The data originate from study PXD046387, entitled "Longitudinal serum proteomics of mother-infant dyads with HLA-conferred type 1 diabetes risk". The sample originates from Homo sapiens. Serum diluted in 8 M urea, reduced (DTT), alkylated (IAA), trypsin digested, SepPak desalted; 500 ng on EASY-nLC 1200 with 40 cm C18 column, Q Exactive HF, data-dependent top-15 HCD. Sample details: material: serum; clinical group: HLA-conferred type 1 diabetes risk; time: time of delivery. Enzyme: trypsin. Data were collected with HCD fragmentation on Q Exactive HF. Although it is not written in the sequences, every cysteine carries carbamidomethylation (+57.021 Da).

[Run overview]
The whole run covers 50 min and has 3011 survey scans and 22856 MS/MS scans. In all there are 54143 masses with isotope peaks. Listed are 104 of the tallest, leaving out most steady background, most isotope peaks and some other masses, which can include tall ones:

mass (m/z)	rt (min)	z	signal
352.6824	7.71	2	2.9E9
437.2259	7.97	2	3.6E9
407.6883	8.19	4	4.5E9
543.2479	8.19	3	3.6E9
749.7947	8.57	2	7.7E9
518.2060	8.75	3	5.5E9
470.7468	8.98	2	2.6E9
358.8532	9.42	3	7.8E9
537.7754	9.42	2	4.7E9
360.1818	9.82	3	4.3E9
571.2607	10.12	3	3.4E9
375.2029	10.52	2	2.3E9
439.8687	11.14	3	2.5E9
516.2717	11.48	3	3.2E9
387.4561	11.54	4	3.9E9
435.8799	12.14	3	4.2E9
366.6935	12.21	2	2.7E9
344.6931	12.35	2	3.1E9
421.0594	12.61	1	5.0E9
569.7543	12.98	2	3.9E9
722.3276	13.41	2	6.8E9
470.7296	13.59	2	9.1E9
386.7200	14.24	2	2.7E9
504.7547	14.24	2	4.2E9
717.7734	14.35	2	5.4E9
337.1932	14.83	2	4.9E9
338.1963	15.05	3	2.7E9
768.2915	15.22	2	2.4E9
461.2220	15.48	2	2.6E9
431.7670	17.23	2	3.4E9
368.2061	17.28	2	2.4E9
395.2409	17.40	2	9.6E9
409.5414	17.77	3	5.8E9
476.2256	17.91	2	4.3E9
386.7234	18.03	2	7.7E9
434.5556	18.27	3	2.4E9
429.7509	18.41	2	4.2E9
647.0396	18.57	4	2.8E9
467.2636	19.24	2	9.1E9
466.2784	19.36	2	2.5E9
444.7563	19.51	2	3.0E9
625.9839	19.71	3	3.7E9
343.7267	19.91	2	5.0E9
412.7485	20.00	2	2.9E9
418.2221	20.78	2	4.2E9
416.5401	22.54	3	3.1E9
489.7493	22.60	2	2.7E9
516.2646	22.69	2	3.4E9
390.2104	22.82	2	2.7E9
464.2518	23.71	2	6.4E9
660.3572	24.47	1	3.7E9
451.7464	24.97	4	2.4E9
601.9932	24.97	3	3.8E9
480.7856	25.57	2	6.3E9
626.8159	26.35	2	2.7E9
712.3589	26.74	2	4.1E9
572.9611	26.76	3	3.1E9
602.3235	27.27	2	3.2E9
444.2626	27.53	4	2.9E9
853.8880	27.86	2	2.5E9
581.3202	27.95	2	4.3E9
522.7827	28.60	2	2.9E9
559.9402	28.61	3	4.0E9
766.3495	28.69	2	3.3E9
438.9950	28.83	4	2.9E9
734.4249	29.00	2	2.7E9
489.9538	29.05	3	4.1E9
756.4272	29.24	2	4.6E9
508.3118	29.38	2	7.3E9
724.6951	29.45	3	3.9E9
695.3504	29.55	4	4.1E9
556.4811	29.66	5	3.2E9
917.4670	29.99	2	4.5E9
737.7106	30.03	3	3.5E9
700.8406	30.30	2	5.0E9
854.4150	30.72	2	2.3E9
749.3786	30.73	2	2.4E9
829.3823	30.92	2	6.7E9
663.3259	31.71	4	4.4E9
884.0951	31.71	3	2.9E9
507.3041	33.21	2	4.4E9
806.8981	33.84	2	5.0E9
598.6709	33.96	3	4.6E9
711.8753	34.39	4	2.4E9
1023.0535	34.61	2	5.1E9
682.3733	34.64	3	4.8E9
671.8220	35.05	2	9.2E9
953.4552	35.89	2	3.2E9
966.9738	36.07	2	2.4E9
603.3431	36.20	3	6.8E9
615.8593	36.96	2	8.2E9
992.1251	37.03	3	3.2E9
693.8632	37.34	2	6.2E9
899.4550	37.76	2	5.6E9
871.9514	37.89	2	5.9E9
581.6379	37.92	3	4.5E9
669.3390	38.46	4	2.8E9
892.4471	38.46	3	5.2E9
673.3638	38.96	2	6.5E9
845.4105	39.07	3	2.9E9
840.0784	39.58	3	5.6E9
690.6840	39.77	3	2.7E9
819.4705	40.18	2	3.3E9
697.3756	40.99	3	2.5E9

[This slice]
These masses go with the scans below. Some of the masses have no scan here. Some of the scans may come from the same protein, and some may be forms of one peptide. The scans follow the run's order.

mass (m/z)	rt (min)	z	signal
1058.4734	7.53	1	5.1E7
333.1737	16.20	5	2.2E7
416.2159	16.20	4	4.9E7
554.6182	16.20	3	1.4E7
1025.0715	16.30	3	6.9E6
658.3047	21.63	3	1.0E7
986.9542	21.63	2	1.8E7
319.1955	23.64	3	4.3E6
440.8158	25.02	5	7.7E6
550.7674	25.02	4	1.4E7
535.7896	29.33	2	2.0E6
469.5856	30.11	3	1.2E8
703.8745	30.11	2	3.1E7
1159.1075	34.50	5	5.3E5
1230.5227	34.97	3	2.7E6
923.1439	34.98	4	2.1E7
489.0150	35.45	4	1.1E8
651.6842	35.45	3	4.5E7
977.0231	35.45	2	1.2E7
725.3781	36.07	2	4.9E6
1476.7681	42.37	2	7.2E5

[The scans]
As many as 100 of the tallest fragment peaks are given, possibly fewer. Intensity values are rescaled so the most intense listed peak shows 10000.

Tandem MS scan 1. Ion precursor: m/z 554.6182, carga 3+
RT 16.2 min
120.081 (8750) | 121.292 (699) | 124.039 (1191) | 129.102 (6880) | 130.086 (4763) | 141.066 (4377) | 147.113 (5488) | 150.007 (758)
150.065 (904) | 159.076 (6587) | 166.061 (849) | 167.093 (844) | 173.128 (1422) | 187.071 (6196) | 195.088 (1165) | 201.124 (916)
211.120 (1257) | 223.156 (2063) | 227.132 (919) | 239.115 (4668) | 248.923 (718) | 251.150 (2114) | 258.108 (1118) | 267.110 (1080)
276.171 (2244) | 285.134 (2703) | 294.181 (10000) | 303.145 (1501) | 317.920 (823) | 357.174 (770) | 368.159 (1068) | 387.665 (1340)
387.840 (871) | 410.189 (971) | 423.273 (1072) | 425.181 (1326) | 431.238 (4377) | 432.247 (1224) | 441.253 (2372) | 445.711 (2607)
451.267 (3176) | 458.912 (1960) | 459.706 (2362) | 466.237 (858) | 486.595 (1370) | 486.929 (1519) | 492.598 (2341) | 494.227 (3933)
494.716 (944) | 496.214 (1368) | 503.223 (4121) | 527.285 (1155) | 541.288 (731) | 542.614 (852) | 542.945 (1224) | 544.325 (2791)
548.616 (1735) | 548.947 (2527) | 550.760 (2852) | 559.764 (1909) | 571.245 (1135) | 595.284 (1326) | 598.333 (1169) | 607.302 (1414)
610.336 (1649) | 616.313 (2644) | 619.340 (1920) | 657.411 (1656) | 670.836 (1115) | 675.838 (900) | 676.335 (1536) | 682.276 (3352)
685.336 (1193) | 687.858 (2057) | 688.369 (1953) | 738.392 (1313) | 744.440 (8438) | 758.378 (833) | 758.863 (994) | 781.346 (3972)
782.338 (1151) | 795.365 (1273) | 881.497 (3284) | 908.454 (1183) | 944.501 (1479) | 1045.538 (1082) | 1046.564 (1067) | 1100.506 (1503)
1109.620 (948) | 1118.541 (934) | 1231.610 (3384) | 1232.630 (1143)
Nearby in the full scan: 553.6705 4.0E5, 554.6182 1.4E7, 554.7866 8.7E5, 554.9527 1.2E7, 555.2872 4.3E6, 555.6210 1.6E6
Suggested sequence: GETHEQVHSILHFK
Estimated confidence: 99%
Source protein: Heparin cofactor 2 (SERPIND1, P05546)
Peak assignments:
F immonium	120.081
y1-H2O	129.102
y1-NH3	130.086
y1	147.113
a2	159.076
int SI-CO	173.128
b2	187.071
int SI	201.124
int TH-CO	211.120
int LH-CO	223.156
int TH	239.115
int LH	251.150
int EQ	258.108
int HE	267.110
y2-H2O	276.171
int HF	285.134
y2	294.181
int EQV	357.174
int ETH	368.159
b4	425.181
y3	431.238
y7-H2O^2+	432.247
y7^2+	441.253
int HSIL	451.267
y11^3+	458.912
b8^2+	459.706
y12^3+	492.598
b9-NH3^2+	494.716
int THEQ	496.214
b9^2+	503.223
y4	544.325
precursor-H2O^3+	548.616
precursor-NH3^3+	548.947
b10-H2O^2+	550.760
b10^2+	559.764
b11-H2O^2+	607.302
y10-H2O^2+	610.336
b11^2+	616.313
y10^2+	619.340
y5	657.411
b12-H2O^2+	675.838
b6	682.276
y11^2+	687.858
y12^2+	738.392
y6	744.440
b13^2+	758.378
b7	781.346
y7	881.497
b10-H2O	1100.506
b11	1231.610

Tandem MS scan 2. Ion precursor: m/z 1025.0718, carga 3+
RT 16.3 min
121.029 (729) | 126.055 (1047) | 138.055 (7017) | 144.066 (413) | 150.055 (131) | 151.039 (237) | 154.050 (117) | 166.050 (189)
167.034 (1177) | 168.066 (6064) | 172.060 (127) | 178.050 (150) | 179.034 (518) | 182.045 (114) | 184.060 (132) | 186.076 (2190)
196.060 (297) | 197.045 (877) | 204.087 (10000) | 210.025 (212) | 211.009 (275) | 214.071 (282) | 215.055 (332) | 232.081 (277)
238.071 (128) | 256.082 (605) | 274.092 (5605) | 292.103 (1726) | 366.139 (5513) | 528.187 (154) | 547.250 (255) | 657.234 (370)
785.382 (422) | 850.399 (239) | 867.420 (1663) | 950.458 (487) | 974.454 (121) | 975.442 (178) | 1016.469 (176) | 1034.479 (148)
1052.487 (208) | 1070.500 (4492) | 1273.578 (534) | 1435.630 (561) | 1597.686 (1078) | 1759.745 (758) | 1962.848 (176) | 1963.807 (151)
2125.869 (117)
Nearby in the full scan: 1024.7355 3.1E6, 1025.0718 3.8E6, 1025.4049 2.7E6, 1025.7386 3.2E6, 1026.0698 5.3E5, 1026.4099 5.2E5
Suggested sequence: unknown

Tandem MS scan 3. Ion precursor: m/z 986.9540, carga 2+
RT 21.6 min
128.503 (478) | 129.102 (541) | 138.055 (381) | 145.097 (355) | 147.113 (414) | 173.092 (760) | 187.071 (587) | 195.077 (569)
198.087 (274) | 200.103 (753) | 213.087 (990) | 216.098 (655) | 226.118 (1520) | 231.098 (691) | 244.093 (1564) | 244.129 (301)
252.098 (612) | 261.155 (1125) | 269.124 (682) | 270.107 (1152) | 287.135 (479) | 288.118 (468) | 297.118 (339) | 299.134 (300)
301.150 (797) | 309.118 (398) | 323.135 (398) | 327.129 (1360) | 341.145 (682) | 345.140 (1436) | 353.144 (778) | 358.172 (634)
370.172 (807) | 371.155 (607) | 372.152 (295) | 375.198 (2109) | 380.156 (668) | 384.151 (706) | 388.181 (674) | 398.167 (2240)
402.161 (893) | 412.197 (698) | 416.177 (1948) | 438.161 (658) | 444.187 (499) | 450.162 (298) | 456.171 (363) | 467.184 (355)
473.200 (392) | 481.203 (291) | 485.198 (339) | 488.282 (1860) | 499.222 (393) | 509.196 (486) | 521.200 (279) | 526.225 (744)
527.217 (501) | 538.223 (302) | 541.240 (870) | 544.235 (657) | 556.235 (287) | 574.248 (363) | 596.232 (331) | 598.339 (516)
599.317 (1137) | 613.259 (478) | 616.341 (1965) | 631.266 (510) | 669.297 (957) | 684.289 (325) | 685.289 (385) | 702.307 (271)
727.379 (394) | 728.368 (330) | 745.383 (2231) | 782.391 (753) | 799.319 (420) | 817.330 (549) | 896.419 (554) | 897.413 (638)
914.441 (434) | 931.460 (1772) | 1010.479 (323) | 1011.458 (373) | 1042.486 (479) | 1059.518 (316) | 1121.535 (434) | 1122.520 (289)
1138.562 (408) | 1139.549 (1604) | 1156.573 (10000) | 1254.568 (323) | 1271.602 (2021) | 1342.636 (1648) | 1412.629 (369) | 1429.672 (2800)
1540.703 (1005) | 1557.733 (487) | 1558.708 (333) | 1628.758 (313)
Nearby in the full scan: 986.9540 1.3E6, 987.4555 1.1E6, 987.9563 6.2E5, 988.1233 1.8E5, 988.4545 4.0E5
Suggested sequence: GGETAQSADPQWEQLNNK
Estimated confidence: 99%
Source protein: Heparin cofactor 2 (SERPIND1, P05546)
Peak assignments:
y1-H2O	129.102
int TA-CO	145.097
y1	147.113
int TA	173.092
int GE	187.071
int AQ	200.103
int DP	213.087
a3	216.098
int PQ	226.118
int ET	231.098
b3	244.093
y2-NH3	244.129
y2	261.155
int AQS-H2O	269.124
int GET-H2O	270.107
int AQS	287.135
int GET	288.118
int TAQ	301.150
b4-H2O	327.129
int DPQ	341.145
b4	345.140
y3-NH3	358.172
int SADP	371.155
y3	375.198
a5	388.181
b5-H2O	398.167
int QSAD	402.161
int PQW	412.197
b5	416.177
int QWE	444.187
y4	488.282
b6-H2O	526.225
int PQWE	541.240
b6	544.235
y5-NH3	599.317
b7-H2O	613.259
y5	616.341
b7	631.266
int PQWEQ	669.297
b8-H2O	684.289
b8	702.307
y6-H2O	727.379
y6	745.383
b9-H2O	799.319
b9	817.330
y7-NH3	914.441
y7	931.460
y8-NH3	1042.486
y8	1059.518
y9-H2O	1138.562
y9-NH3	1139.549
y9	1156.573
y10-NH3	1254.568
y10	1271.602
y11	1342.636
y12	1429.672
y13-NH3	1540.703
y13	1557.733
y14	1628.758

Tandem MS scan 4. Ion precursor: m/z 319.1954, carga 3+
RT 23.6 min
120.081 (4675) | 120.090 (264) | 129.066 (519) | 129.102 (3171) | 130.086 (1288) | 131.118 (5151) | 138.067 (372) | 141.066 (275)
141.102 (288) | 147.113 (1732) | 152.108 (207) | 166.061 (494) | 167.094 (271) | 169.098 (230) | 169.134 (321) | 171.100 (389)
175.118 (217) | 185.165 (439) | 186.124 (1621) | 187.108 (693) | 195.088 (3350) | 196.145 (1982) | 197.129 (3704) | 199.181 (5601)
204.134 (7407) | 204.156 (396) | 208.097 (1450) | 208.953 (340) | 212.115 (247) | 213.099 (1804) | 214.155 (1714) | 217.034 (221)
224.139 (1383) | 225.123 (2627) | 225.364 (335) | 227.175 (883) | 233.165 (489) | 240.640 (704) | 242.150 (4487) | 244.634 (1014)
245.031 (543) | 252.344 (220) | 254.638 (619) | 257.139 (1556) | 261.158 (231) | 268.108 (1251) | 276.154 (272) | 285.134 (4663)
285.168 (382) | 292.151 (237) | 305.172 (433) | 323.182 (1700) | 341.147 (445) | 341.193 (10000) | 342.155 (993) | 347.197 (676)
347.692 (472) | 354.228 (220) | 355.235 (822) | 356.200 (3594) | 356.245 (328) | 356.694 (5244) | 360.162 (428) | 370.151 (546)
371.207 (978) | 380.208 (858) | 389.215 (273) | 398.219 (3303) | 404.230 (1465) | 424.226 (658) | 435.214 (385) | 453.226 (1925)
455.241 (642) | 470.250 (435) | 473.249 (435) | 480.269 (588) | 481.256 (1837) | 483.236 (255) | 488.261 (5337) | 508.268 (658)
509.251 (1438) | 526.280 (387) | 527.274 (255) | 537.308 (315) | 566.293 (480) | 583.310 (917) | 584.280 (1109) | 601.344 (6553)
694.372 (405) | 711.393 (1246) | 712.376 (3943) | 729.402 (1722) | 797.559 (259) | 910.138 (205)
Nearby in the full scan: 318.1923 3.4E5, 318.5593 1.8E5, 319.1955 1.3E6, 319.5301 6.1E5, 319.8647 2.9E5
Suggested sequence: ILQLFHGK
Estimated confidence: 99%
Source protein: Heparin cofactor 2 (SERPIND1, P05546)
Peak assignments:
F immonium	120.081
y1-H2O	129.102
y1-NH3	130.086
y1	147.113
int HG-CO	167.094
y3^2+	171.100
y2-H2O	186.124
y2-NH3	187.108
int HG	195.088
a2	199.181
y2	204.134
int LQ-CO	214.155
b2	227.175
int LF-CO	233.165
int LQ	242.150
y4^2+	244.634
int FH-CO	257.139
int LF	261.158
int FH	285.134
y3-H2O	323.182
y3	341.193
int FHG	342.155
b3	355.235
y6-NH3^2+	356.694
int QLF	389.215
int LFH	398.219
int LFHG	455.241
y4-H2O	470.250
y4	488.261
int QLFH	526.280
y5	601.344
y6-NH3	712.376
y6	729.402

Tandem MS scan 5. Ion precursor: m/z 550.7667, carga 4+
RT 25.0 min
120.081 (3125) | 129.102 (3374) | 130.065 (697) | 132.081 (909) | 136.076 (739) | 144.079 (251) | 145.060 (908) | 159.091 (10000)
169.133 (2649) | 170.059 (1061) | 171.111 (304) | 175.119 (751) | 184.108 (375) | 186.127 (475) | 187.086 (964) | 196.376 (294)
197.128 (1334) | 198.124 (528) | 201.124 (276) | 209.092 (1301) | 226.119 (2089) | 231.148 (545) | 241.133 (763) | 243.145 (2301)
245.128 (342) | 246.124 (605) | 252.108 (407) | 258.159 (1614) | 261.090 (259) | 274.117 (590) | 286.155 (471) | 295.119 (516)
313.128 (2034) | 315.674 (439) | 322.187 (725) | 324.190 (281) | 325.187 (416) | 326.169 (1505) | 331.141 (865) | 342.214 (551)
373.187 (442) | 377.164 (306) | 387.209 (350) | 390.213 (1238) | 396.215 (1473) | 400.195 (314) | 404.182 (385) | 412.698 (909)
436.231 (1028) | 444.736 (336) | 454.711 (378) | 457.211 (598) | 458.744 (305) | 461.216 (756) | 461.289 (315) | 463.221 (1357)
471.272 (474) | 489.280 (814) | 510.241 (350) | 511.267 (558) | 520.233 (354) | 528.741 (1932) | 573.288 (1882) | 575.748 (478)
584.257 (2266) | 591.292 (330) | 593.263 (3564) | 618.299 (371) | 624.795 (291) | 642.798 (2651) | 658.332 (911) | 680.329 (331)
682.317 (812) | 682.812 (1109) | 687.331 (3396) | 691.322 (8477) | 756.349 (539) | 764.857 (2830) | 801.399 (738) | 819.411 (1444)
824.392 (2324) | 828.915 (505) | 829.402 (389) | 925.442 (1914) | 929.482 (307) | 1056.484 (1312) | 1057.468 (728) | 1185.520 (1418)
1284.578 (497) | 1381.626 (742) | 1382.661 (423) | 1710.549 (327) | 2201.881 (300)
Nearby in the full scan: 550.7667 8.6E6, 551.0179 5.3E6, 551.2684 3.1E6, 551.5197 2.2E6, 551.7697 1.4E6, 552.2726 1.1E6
Suggested sequence: GSWVNKFPVEMTHNHNFR
Estimated confidence: 99%
Source protein: Heparin cofactor 2 (SERPIND1, P05546)
Peak assignments:
F immonium	120.081
b2	145.060
W immonium	159.091
int PV-CO	169.133
y1	175.119
int PV	197.128
int NK	243.145
int FP	245.128
int SW-CO	246.124
int HN	252.108
int WV-CO	258.159
int EM	261.090
int SW	274.117
int WV	286.155
b3-H2O	313.128
y2	322.187
int PVE	326.169
b3	331.141
int VNK	342.214
int SWV	373.187
int NKF	390.213
int WVN	400.195
y6-NH3^2+	404.182
y6^2+	412.698
y3	436.231
y7-NH3^2+	454.711
int PVEM	457.211
b8^2+	458.744
y11^3+	461.216
y7^2+	463.221
int VNKF	489.280
y12^3+	510.241
y8-NH3^2+	520.233
y8^2+	528.741
y4	573.288
y9-H2O^2+	584.257
y9^2+	593.263
y10^2+	642.798
b12-NH3^2+	680.329
y11-H2O^2+	682.317
y11-NH3^2+	682.812
y5	687.331
y11^2+	691.322
y12-NH3^2+	756.349
y12^2+	764.857
b7-H2O	801.399
b7	819.411
y6	824.392
y13^2+	828.915
y7	925.442
y8	1056.484
y9	1185.520
y10	1284.578
y11	1381.626

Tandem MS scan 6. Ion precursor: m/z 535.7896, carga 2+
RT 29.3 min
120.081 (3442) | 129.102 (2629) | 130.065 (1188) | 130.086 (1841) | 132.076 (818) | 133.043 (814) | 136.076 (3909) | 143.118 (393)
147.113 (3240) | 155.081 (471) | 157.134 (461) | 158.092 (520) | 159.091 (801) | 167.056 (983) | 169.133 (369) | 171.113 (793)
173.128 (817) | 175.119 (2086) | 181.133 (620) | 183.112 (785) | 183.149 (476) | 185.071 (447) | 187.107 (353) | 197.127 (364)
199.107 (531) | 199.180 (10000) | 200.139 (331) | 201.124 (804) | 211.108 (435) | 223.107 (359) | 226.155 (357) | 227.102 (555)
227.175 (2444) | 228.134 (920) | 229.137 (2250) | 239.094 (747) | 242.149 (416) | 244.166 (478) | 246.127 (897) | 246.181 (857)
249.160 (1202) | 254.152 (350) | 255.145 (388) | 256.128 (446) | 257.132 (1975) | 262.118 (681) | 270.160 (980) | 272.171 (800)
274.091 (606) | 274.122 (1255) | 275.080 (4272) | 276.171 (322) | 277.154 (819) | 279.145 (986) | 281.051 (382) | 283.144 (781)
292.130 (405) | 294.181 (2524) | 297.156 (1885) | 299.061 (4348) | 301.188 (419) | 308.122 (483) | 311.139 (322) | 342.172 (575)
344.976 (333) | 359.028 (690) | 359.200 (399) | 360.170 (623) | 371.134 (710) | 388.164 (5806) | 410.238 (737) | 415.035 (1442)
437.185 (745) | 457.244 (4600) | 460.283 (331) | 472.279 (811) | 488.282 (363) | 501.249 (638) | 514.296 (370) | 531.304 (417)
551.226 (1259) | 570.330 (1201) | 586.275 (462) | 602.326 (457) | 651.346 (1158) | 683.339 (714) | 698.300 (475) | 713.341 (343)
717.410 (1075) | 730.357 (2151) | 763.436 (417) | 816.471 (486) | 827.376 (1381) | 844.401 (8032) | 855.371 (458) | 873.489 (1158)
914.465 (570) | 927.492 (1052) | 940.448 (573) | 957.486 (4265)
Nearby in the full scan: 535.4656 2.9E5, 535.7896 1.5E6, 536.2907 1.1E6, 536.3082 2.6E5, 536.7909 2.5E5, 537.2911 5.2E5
Suggested sequence: ILNCIYFK
Estimated confidence: 99%
Source protein: Heparin cofactor 2 (SERPIND1, P05546)
Peak assignments:
F immonium	120.081
y1-H2O	129.102
y1-NH3	130.086
C(cam) immonium	133.043
Y immonium	136.076
y1	147.113
a2	199.180
int LN-CO	200.139
b2	227.175
int LN	228.134
int CI-CO	246.127
int CI	274.122
int NC	275.080
y2-H2O	276.171
y2-NH3	277.154
int YF-CO	283.144
y2	294.181
int YF	311.139
int LNC	388.164
int CIY	437.185
y3	457.244
b4	501.249
int NCIY	551.226
y4	570.330
y5	730.357
y6-NH3	827.376
y6	844.401
y7	957.486

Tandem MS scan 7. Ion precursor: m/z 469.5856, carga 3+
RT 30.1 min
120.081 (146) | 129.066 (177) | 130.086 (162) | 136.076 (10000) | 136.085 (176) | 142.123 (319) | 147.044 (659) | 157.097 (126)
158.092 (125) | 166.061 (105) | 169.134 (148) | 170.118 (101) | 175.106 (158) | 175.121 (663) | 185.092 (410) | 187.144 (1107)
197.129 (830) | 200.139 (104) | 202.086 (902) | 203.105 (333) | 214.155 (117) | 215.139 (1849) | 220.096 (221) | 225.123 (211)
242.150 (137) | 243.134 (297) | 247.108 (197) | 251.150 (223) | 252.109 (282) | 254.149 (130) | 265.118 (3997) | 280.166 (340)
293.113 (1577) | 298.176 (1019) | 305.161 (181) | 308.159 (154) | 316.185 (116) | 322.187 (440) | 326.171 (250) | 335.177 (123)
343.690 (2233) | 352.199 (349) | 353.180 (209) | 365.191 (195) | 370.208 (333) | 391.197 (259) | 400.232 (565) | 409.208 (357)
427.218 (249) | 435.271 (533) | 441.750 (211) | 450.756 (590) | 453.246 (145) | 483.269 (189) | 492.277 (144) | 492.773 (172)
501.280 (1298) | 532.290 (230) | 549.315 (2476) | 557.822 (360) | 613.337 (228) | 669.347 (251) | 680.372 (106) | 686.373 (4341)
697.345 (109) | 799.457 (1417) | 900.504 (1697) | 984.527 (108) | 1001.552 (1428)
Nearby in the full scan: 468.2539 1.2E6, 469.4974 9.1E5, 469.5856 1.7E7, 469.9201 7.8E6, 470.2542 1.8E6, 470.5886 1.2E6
Suggested sequence: YEITTIHNLFR
Estimated confidence: 99%
Source protein: Heparin cofactor 2 (SERPIND1, P05546)
Peak assignments:
F immonium	120.081
Y immonium	136.076
y1-NH3	158.092
y1	175.121
int IT-CO	187.144
int IT-H2O	197.129
int IT	215.139
int EI-H2O	225.123
int EI	243.134
int IH	251.150
int HN	252.109
a2	265.118
b2	293.113
int ITT-H2O	298.176
y2-NH3	305.161
int ITT	316.185
y2	322.187
y5-NH3^2+	335.177
y5^2+	343.690
int TIH	352.199
int IHN	365.191
y6^2+	400.232
y3	435.271
y7-H2O^2+	441.750
y7^2+	450.756
int TTIH	453.246
y8-H2O^2+	492.277
y8^2+	501.280
y4-NH3	532.290
y4	549.315
y9^2+	557.822
y10-H2O^2+	613.337
y5-NH3	669.347
y5	686.373
y6	799.457
y7	900.504
y8-NH3	984.527
y8	1001.552

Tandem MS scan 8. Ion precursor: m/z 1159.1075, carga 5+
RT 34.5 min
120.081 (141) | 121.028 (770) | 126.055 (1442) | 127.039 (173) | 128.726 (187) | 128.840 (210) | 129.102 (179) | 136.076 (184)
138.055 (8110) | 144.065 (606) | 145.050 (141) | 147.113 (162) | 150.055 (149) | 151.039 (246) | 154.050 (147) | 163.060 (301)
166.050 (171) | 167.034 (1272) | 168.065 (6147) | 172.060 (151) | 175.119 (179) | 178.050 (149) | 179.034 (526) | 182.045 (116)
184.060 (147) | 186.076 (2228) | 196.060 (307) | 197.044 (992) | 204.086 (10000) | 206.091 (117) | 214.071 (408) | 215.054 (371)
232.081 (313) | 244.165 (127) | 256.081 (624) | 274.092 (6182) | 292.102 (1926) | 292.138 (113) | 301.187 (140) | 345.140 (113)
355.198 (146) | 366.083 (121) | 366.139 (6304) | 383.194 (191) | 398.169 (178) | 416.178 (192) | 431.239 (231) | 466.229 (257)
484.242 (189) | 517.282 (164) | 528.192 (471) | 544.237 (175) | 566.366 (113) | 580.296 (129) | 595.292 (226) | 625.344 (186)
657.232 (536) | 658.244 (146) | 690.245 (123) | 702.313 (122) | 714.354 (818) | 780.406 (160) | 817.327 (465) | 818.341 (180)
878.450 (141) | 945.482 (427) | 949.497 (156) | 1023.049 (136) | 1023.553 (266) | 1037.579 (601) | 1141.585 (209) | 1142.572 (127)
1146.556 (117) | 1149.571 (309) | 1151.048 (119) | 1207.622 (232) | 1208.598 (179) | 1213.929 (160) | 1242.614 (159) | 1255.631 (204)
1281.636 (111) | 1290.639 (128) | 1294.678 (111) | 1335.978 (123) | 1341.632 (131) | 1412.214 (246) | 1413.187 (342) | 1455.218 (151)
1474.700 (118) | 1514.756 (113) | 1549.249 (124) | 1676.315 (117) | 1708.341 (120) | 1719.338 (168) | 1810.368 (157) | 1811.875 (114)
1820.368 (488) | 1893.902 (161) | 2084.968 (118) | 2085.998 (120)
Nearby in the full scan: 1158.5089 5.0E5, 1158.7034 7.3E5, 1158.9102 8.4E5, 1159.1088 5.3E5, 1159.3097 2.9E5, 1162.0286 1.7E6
Suggested sequence: unidentified

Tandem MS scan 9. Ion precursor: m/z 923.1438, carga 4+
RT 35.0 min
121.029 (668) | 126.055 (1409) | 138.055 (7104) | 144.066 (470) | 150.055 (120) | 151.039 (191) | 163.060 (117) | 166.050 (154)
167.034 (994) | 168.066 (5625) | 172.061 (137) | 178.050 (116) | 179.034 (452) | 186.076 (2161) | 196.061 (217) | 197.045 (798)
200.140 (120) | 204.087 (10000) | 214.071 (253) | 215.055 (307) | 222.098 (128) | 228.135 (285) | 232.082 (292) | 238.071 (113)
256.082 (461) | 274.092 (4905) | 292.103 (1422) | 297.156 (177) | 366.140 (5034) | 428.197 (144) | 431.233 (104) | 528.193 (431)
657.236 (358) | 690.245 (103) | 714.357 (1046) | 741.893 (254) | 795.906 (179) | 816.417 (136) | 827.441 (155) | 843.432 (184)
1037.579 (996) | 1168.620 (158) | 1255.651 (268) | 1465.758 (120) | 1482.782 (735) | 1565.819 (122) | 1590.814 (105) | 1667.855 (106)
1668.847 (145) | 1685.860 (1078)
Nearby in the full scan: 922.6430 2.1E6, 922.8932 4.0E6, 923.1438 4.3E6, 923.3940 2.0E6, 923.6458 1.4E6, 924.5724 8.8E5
Suggested sequence: N(+2204.77)LSMPLLPADFHK with an M+2 precursor
Estimated confidence: 90%
Source protein: Heparin cofactor 2 (SERPIND1, P05546)
Peak assignments:
HexNAc fragment oxonium	138.055
HexNAc fragment oxonium	144.066
HexNAc-2H2O oxonium	168.066
HexNAc-H2O oxonium	186.076
a2	200.140
HexNAc oxonium	204.087
b2	228.135
NeuAc-H2O oxonium	274.092
NeuAc oxonium	292.103
b3-H2O	297.156
HexHexNAc oxonium	366.140
b4-H2O	428.197
Hex2HexNAc oxonium	528.193
HexHexNAcNeuAc oxonium	657.236
y6	714.357
Y0^2+	741.893
y7	827.441
Y1^2+	843.432
y9	1037.579
y10	1168.620
y11	1255.651
Y0	1482.782
Y1	1685.860

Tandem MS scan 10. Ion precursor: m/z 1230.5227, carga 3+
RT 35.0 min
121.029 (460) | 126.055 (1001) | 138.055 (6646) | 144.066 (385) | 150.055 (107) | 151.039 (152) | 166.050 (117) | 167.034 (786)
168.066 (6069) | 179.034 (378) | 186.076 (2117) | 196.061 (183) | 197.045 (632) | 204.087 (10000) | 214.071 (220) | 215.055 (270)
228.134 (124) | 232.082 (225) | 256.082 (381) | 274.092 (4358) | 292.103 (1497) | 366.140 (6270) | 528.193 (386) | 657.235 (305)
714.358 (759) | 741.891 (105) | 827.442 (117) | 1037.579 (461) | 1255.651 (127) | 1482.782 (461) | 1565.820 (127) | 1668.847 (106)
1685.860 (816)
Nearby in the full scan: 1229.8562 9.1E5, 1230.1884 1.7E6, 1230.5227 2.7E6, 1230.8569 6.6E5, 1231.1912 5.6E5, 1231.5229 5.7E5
Suggested sequence: N(+2204.77)LSMPLLPADFHK with an M+2 precursor
Estimated confidence: 90%
Source protein: Heparin cofactor 2 (SERPIND1, P05546)
Peak assignments:
HexNAc fragment oxonium	138.055
HexNAc fragment oxonium	144.066
HexNAc-2H2O oxonium	168.066
HexNAc-H2O oxonium	186.076
HexNAc oxonium	204.087
b2	228.134
NeuAc-H2O oxonium	274.092
NeuAc oxonium	292.103
HexHexNAc oxonium	366.140
Hex2HexNAc oxonium	528.193
HexHexNAcNeuAc oxonium	657.235
y6	714.358
Y0^2+	741.891
y7	827.442
y9	1037.579
y11	1255.651
Y0	1482.782
Y1	1685.860

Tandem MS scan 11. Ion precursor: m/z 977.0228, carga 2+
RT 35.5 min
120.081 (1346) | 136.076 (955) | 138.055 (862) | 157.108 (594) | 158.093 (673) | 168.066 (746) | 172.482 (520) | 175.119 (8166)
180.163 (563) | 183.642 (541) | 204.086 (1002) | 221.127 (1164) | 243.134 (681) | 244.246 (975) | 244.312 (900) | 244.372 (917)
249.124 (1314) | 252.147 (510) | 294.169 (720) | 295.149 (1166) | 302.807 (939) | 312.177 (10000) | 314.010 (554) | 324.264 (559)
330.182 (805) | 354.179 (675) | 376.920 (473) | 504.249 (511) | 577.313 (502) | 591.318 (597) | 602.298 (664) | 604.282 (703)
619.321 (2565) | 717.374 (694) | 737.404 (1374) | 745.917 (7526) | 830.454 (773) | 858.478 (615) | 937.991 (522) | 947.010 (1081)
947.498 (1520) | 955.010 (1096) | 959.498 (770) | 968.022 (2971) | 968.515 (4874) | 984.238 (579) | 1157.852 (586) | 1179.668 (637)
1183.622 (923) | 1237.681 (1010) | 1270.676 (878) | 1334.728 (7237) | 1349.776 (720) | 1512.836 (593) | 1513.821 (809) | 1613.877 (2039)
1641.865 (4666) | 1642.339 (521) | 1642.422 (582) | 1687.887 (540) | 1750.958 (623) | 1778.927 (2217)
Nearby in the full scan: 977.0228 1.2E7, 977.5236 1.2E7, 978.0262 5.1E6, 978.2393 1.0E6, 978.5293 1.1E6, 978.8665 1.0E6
Suggested sequence: FTVDRPFLFLIYEHR
Estimated confidence: 99%
Source protein: Heparin cofactor 2 (SERPIND1, P05546)
Peak assignments:
F immonium	120.081
Y immonium	136.076
y1-H2O	157.108
y1-NH3	158.093
y1	175.119
a2	221.127
b2	249.124
y2-H2O	294.169
y2-NH3	295.149
y2	312.177
b3-H2O	330.182
b5-NH3	602.298
y4	604.282
b5	619.321
y5	717.374
y11-NH3^2+	737.404
y11^2+	745.917
y6	830.454
b8-NH3	959.498
precursor-H2O^2+	968.022
precursor-NH3^2+	968.515
y9	1237.681
y10	1334.728
b11	1349.776
b12	1512.836
a13	1613.877
b13	1641.865
y13-NH3	1687.887
b14	1778.927

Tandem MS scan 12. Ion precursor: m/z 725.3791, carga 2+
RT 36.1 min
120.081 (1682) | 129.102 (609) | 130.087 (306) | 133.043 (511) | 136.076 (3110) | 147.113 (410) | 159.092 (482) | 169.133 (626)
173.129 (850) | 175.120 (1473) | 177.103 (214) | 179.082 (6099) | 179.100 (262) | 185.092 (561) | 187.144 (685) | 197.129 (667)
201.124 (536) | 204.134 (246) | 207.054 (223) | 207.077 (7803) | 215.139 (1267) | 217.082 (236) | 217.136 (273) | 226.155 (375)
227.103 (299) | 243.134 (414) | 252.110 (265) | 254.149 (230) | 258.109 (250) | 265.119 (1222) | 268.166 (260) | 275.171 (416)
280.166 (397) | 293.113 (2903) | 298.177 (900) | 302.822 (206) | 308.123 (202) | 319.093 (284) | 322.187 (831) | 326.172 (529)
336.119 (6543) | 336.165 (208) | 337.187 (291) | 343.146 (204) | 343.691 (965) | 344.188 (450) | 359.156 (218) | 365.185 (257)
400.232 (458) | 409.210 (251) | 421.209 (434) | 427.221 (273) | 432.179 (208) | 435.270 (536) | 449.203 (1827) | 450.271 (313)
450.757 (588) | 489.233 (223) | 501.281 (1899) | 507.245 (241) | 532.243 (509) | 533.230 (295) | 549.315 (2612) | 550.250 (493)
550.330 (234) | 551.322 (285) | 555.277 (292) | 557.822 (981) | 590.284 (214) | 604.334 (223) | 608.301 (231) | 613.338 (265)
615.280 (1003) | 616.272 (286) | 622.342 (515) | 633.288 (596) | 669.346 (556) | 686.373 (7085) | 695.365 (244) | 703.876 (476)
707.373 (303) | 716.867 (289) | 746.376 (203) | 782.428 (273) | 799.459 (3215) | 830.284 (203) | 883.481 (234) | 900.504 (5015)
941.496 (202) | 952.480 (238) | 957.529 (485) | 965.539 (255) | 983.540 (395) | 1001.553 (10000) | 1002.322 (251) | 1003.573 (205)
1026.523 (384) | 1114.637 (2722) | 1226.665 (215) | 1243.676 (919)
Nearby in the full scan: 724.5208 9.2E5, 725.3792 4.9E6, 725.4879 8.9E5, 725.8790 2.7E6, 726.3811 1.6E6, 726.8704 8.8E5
Compared with scan 7, this peptide measures about 43.01 Da heavier. The peaks in common include that scan's y5^2+, y6, y6^2+, y7, y7^2+, y8, y8^2+ and y9^2+. Shifted by that mass: that scan's b2 to 336.119.
Suggested sequence: (+43.01)-YEITTIHNLFR
Estimated confidence: 90%
Source protein: Heparin cofactor 2 (SERPIND1, P05546)
Peak assignments:
F immonium	120.081
Y immonium	136.076
y1	175.120
a1	179.082
int IT-CO	187.144
int IT-H2O	197.129
b1	207.077
int IT	215.139
int EI	243.134
int HN	252.110
a2	308.123
y2	322.187
b2	336.119
y5^2+	343.691
y6^2+	400.232
a3	421.209
y3	435.270
b3	449.203
y7^2+	450.757
y8^2+	501.281
b4-H2O	532.243
y4	549.315
b4	550.250
y9^2+	557.822
y10-H2O^2+	613.338
y10^2+	622.342
b5-H2O	633.288
y5-NH3	669.346
y5	686.373
precursor-NH3^2+	716.867
b6-H2O	746.376
y6-NH3	782.428
y6	799.459
y7-NH3	883.481
y7	900.504
y8-H2O	983.540
y8	1001.553
y9	1114.637
y10	1243.676

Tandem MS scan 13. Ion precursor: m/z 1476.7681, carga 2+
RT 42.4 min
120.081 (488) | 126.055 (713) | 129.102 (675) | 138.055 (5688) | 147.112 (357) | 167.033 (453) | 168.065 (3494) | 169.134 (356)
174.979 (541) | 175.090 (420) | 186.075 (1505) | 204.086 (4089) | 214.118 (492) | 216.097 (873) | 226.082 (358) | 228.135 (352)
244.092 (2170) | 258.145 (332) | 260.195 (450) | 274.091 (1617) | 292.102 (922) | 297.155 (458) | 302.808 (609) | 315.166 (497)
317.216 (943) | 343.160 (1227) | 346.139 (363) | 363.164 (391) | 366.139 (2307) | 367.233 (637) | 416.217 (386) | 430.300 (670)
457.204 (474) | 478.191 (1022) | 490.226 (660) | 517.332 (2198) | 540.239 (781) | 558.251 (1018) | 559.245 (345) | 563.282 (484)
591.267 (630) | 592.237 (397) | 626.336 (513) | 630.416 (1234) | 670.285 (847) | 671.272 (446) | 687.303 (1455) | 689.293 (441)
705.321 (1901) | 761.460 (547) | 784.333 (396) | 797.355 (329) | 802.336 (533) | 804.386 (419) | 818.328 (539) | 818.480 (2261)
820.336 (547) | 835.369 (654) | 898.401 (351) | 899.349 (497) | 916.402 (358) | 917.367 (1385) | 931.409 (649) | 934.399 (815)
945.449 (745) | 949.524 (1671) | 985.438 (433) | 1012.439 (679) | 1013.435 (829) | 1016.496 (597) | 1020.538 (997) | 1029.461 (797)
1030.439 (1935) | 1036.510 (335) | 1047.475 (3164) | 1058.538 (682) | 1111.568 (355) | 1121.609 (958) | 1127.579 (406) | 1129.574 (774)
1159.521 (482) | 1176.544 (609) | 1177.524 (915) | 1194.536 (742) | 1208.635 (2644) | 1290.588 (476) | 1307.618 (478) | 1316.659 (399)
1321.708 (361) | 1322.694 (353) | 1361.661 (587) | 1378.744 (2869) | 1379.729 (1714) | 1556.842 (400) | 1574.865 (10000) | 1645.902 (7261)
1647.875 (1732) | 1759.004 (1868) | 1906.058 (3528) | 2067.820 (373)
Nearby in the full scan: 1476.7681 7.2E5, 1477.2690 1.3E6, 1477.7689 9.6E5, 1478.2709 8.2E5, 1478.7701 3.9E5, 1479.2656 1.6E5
Suggested sequence: DQVNTFDNIFIAPVGISTAMGMISLGLK
Estimated confidence: 99%
Source protein: Heparin cofactor 2 (SERPIND1, P05546)
Peak assignments:
F immonium	120.081
y1-H2O	129.102
y1	147.112
int VN	214.118
a2	216.097
b2-H2O	226.082
int QV	228.135
b2	244.092
int GIS	258.145
y2	260.195
a3	315.166
y3	317.216
b3	343.160
int NTF	363.164
int PVGI	367.233
y4	430.300
b4	457.204
int NTFD	478.191
int FDNI	490.226
y5	517.332
b5-H2O	540.239
b5	558.251
y6	630.416
b6-H2O	687.303
b6	705.321
y7	761.460
b7-H2O	802.336
y8	818.480
b7	820.336
b8-NH3	917.367
b8	934.399
y9	949.524
y10	1020.538
b9-H2O	1029.461
b9-NH3	1030.439
b9	1047.475
y11	1121.609
b10-H2O	1176.544
b10-NH3	1177.524
b10	1194.536
y12	1208.635
b11-NH3	1290.588
b11	1307.618
y13	1321.708
y14	1378.744
y16-H2O	1556.842
y16	1574.865
y17	1645.902
y18	1759.004
y19	1906.058

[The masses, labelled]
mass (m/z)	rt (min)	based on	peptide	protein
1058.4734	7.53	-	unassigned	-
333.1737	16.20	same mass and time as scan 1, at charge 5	GETHEQVHSILHFK	SERPIND1
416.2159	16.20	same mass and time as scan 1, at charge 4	GETHEQVHSILHFK	SERPIND1
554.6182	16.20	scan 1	GETHEQVHSILHFK	SERPIND1
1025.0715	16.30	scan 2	unassigned	-
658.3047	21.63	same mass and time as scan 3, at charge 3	GGETAQSADPQWEQLNNK	SERPIND1
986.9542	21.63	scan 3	GGETAQSADPQWEQLNNK	SERPIND1
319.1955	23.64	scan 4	ILQLFHGK	SERPIND1
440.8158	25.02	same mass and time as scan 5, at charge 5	GSWVNKFPVEMTHNHNFR	SERPIND1
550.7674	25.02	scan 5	GSWVNKFPVEMTHNHNFR	SERPIND1
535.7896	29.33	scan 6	ILNCIYFK	SERPIND1
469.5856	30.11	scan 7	YEITTIHNLFR	SERPIND1
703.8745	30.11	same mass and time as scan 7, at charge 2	YEITTIHNLFR	SERPIND1
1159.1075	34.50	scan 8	unassigned	-
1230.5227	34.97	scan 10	N(+2204.77)LSMPLLPADFHK with an M+2 precursor	SERPIND1
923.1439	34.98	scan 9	N(+2204.77)LSMPLLPADFHK with an M+2 precursor	SERPIND1
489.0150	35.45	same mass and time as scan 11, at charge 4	FTVDRPFLFLIYEHR	SERPIND1
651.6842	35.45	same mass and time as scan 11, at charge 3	FTVDRPFLFLIYEHR	SERPIND1
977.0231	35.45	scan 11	FTVDRPFLFLIYEHR	SERPIND1
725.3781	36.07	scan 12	(+43.01)-YEITTIHNLFR	SERPIND1
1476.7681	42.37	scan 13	DQVNTFDNIFIAPVGISTAMGMISLGLK	SERPIND1

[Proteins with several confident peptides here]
- Scans 1, 3, 4, 5, 6, 7, 9, 10, 11, 12 and 13: 9 peptides of Heparin cofactor 2 (SERPIND1, P05546). These scans cover residues 31-61, 113-120, 143-184, 193-203, 289-314 and 469-483 of its 499 residues.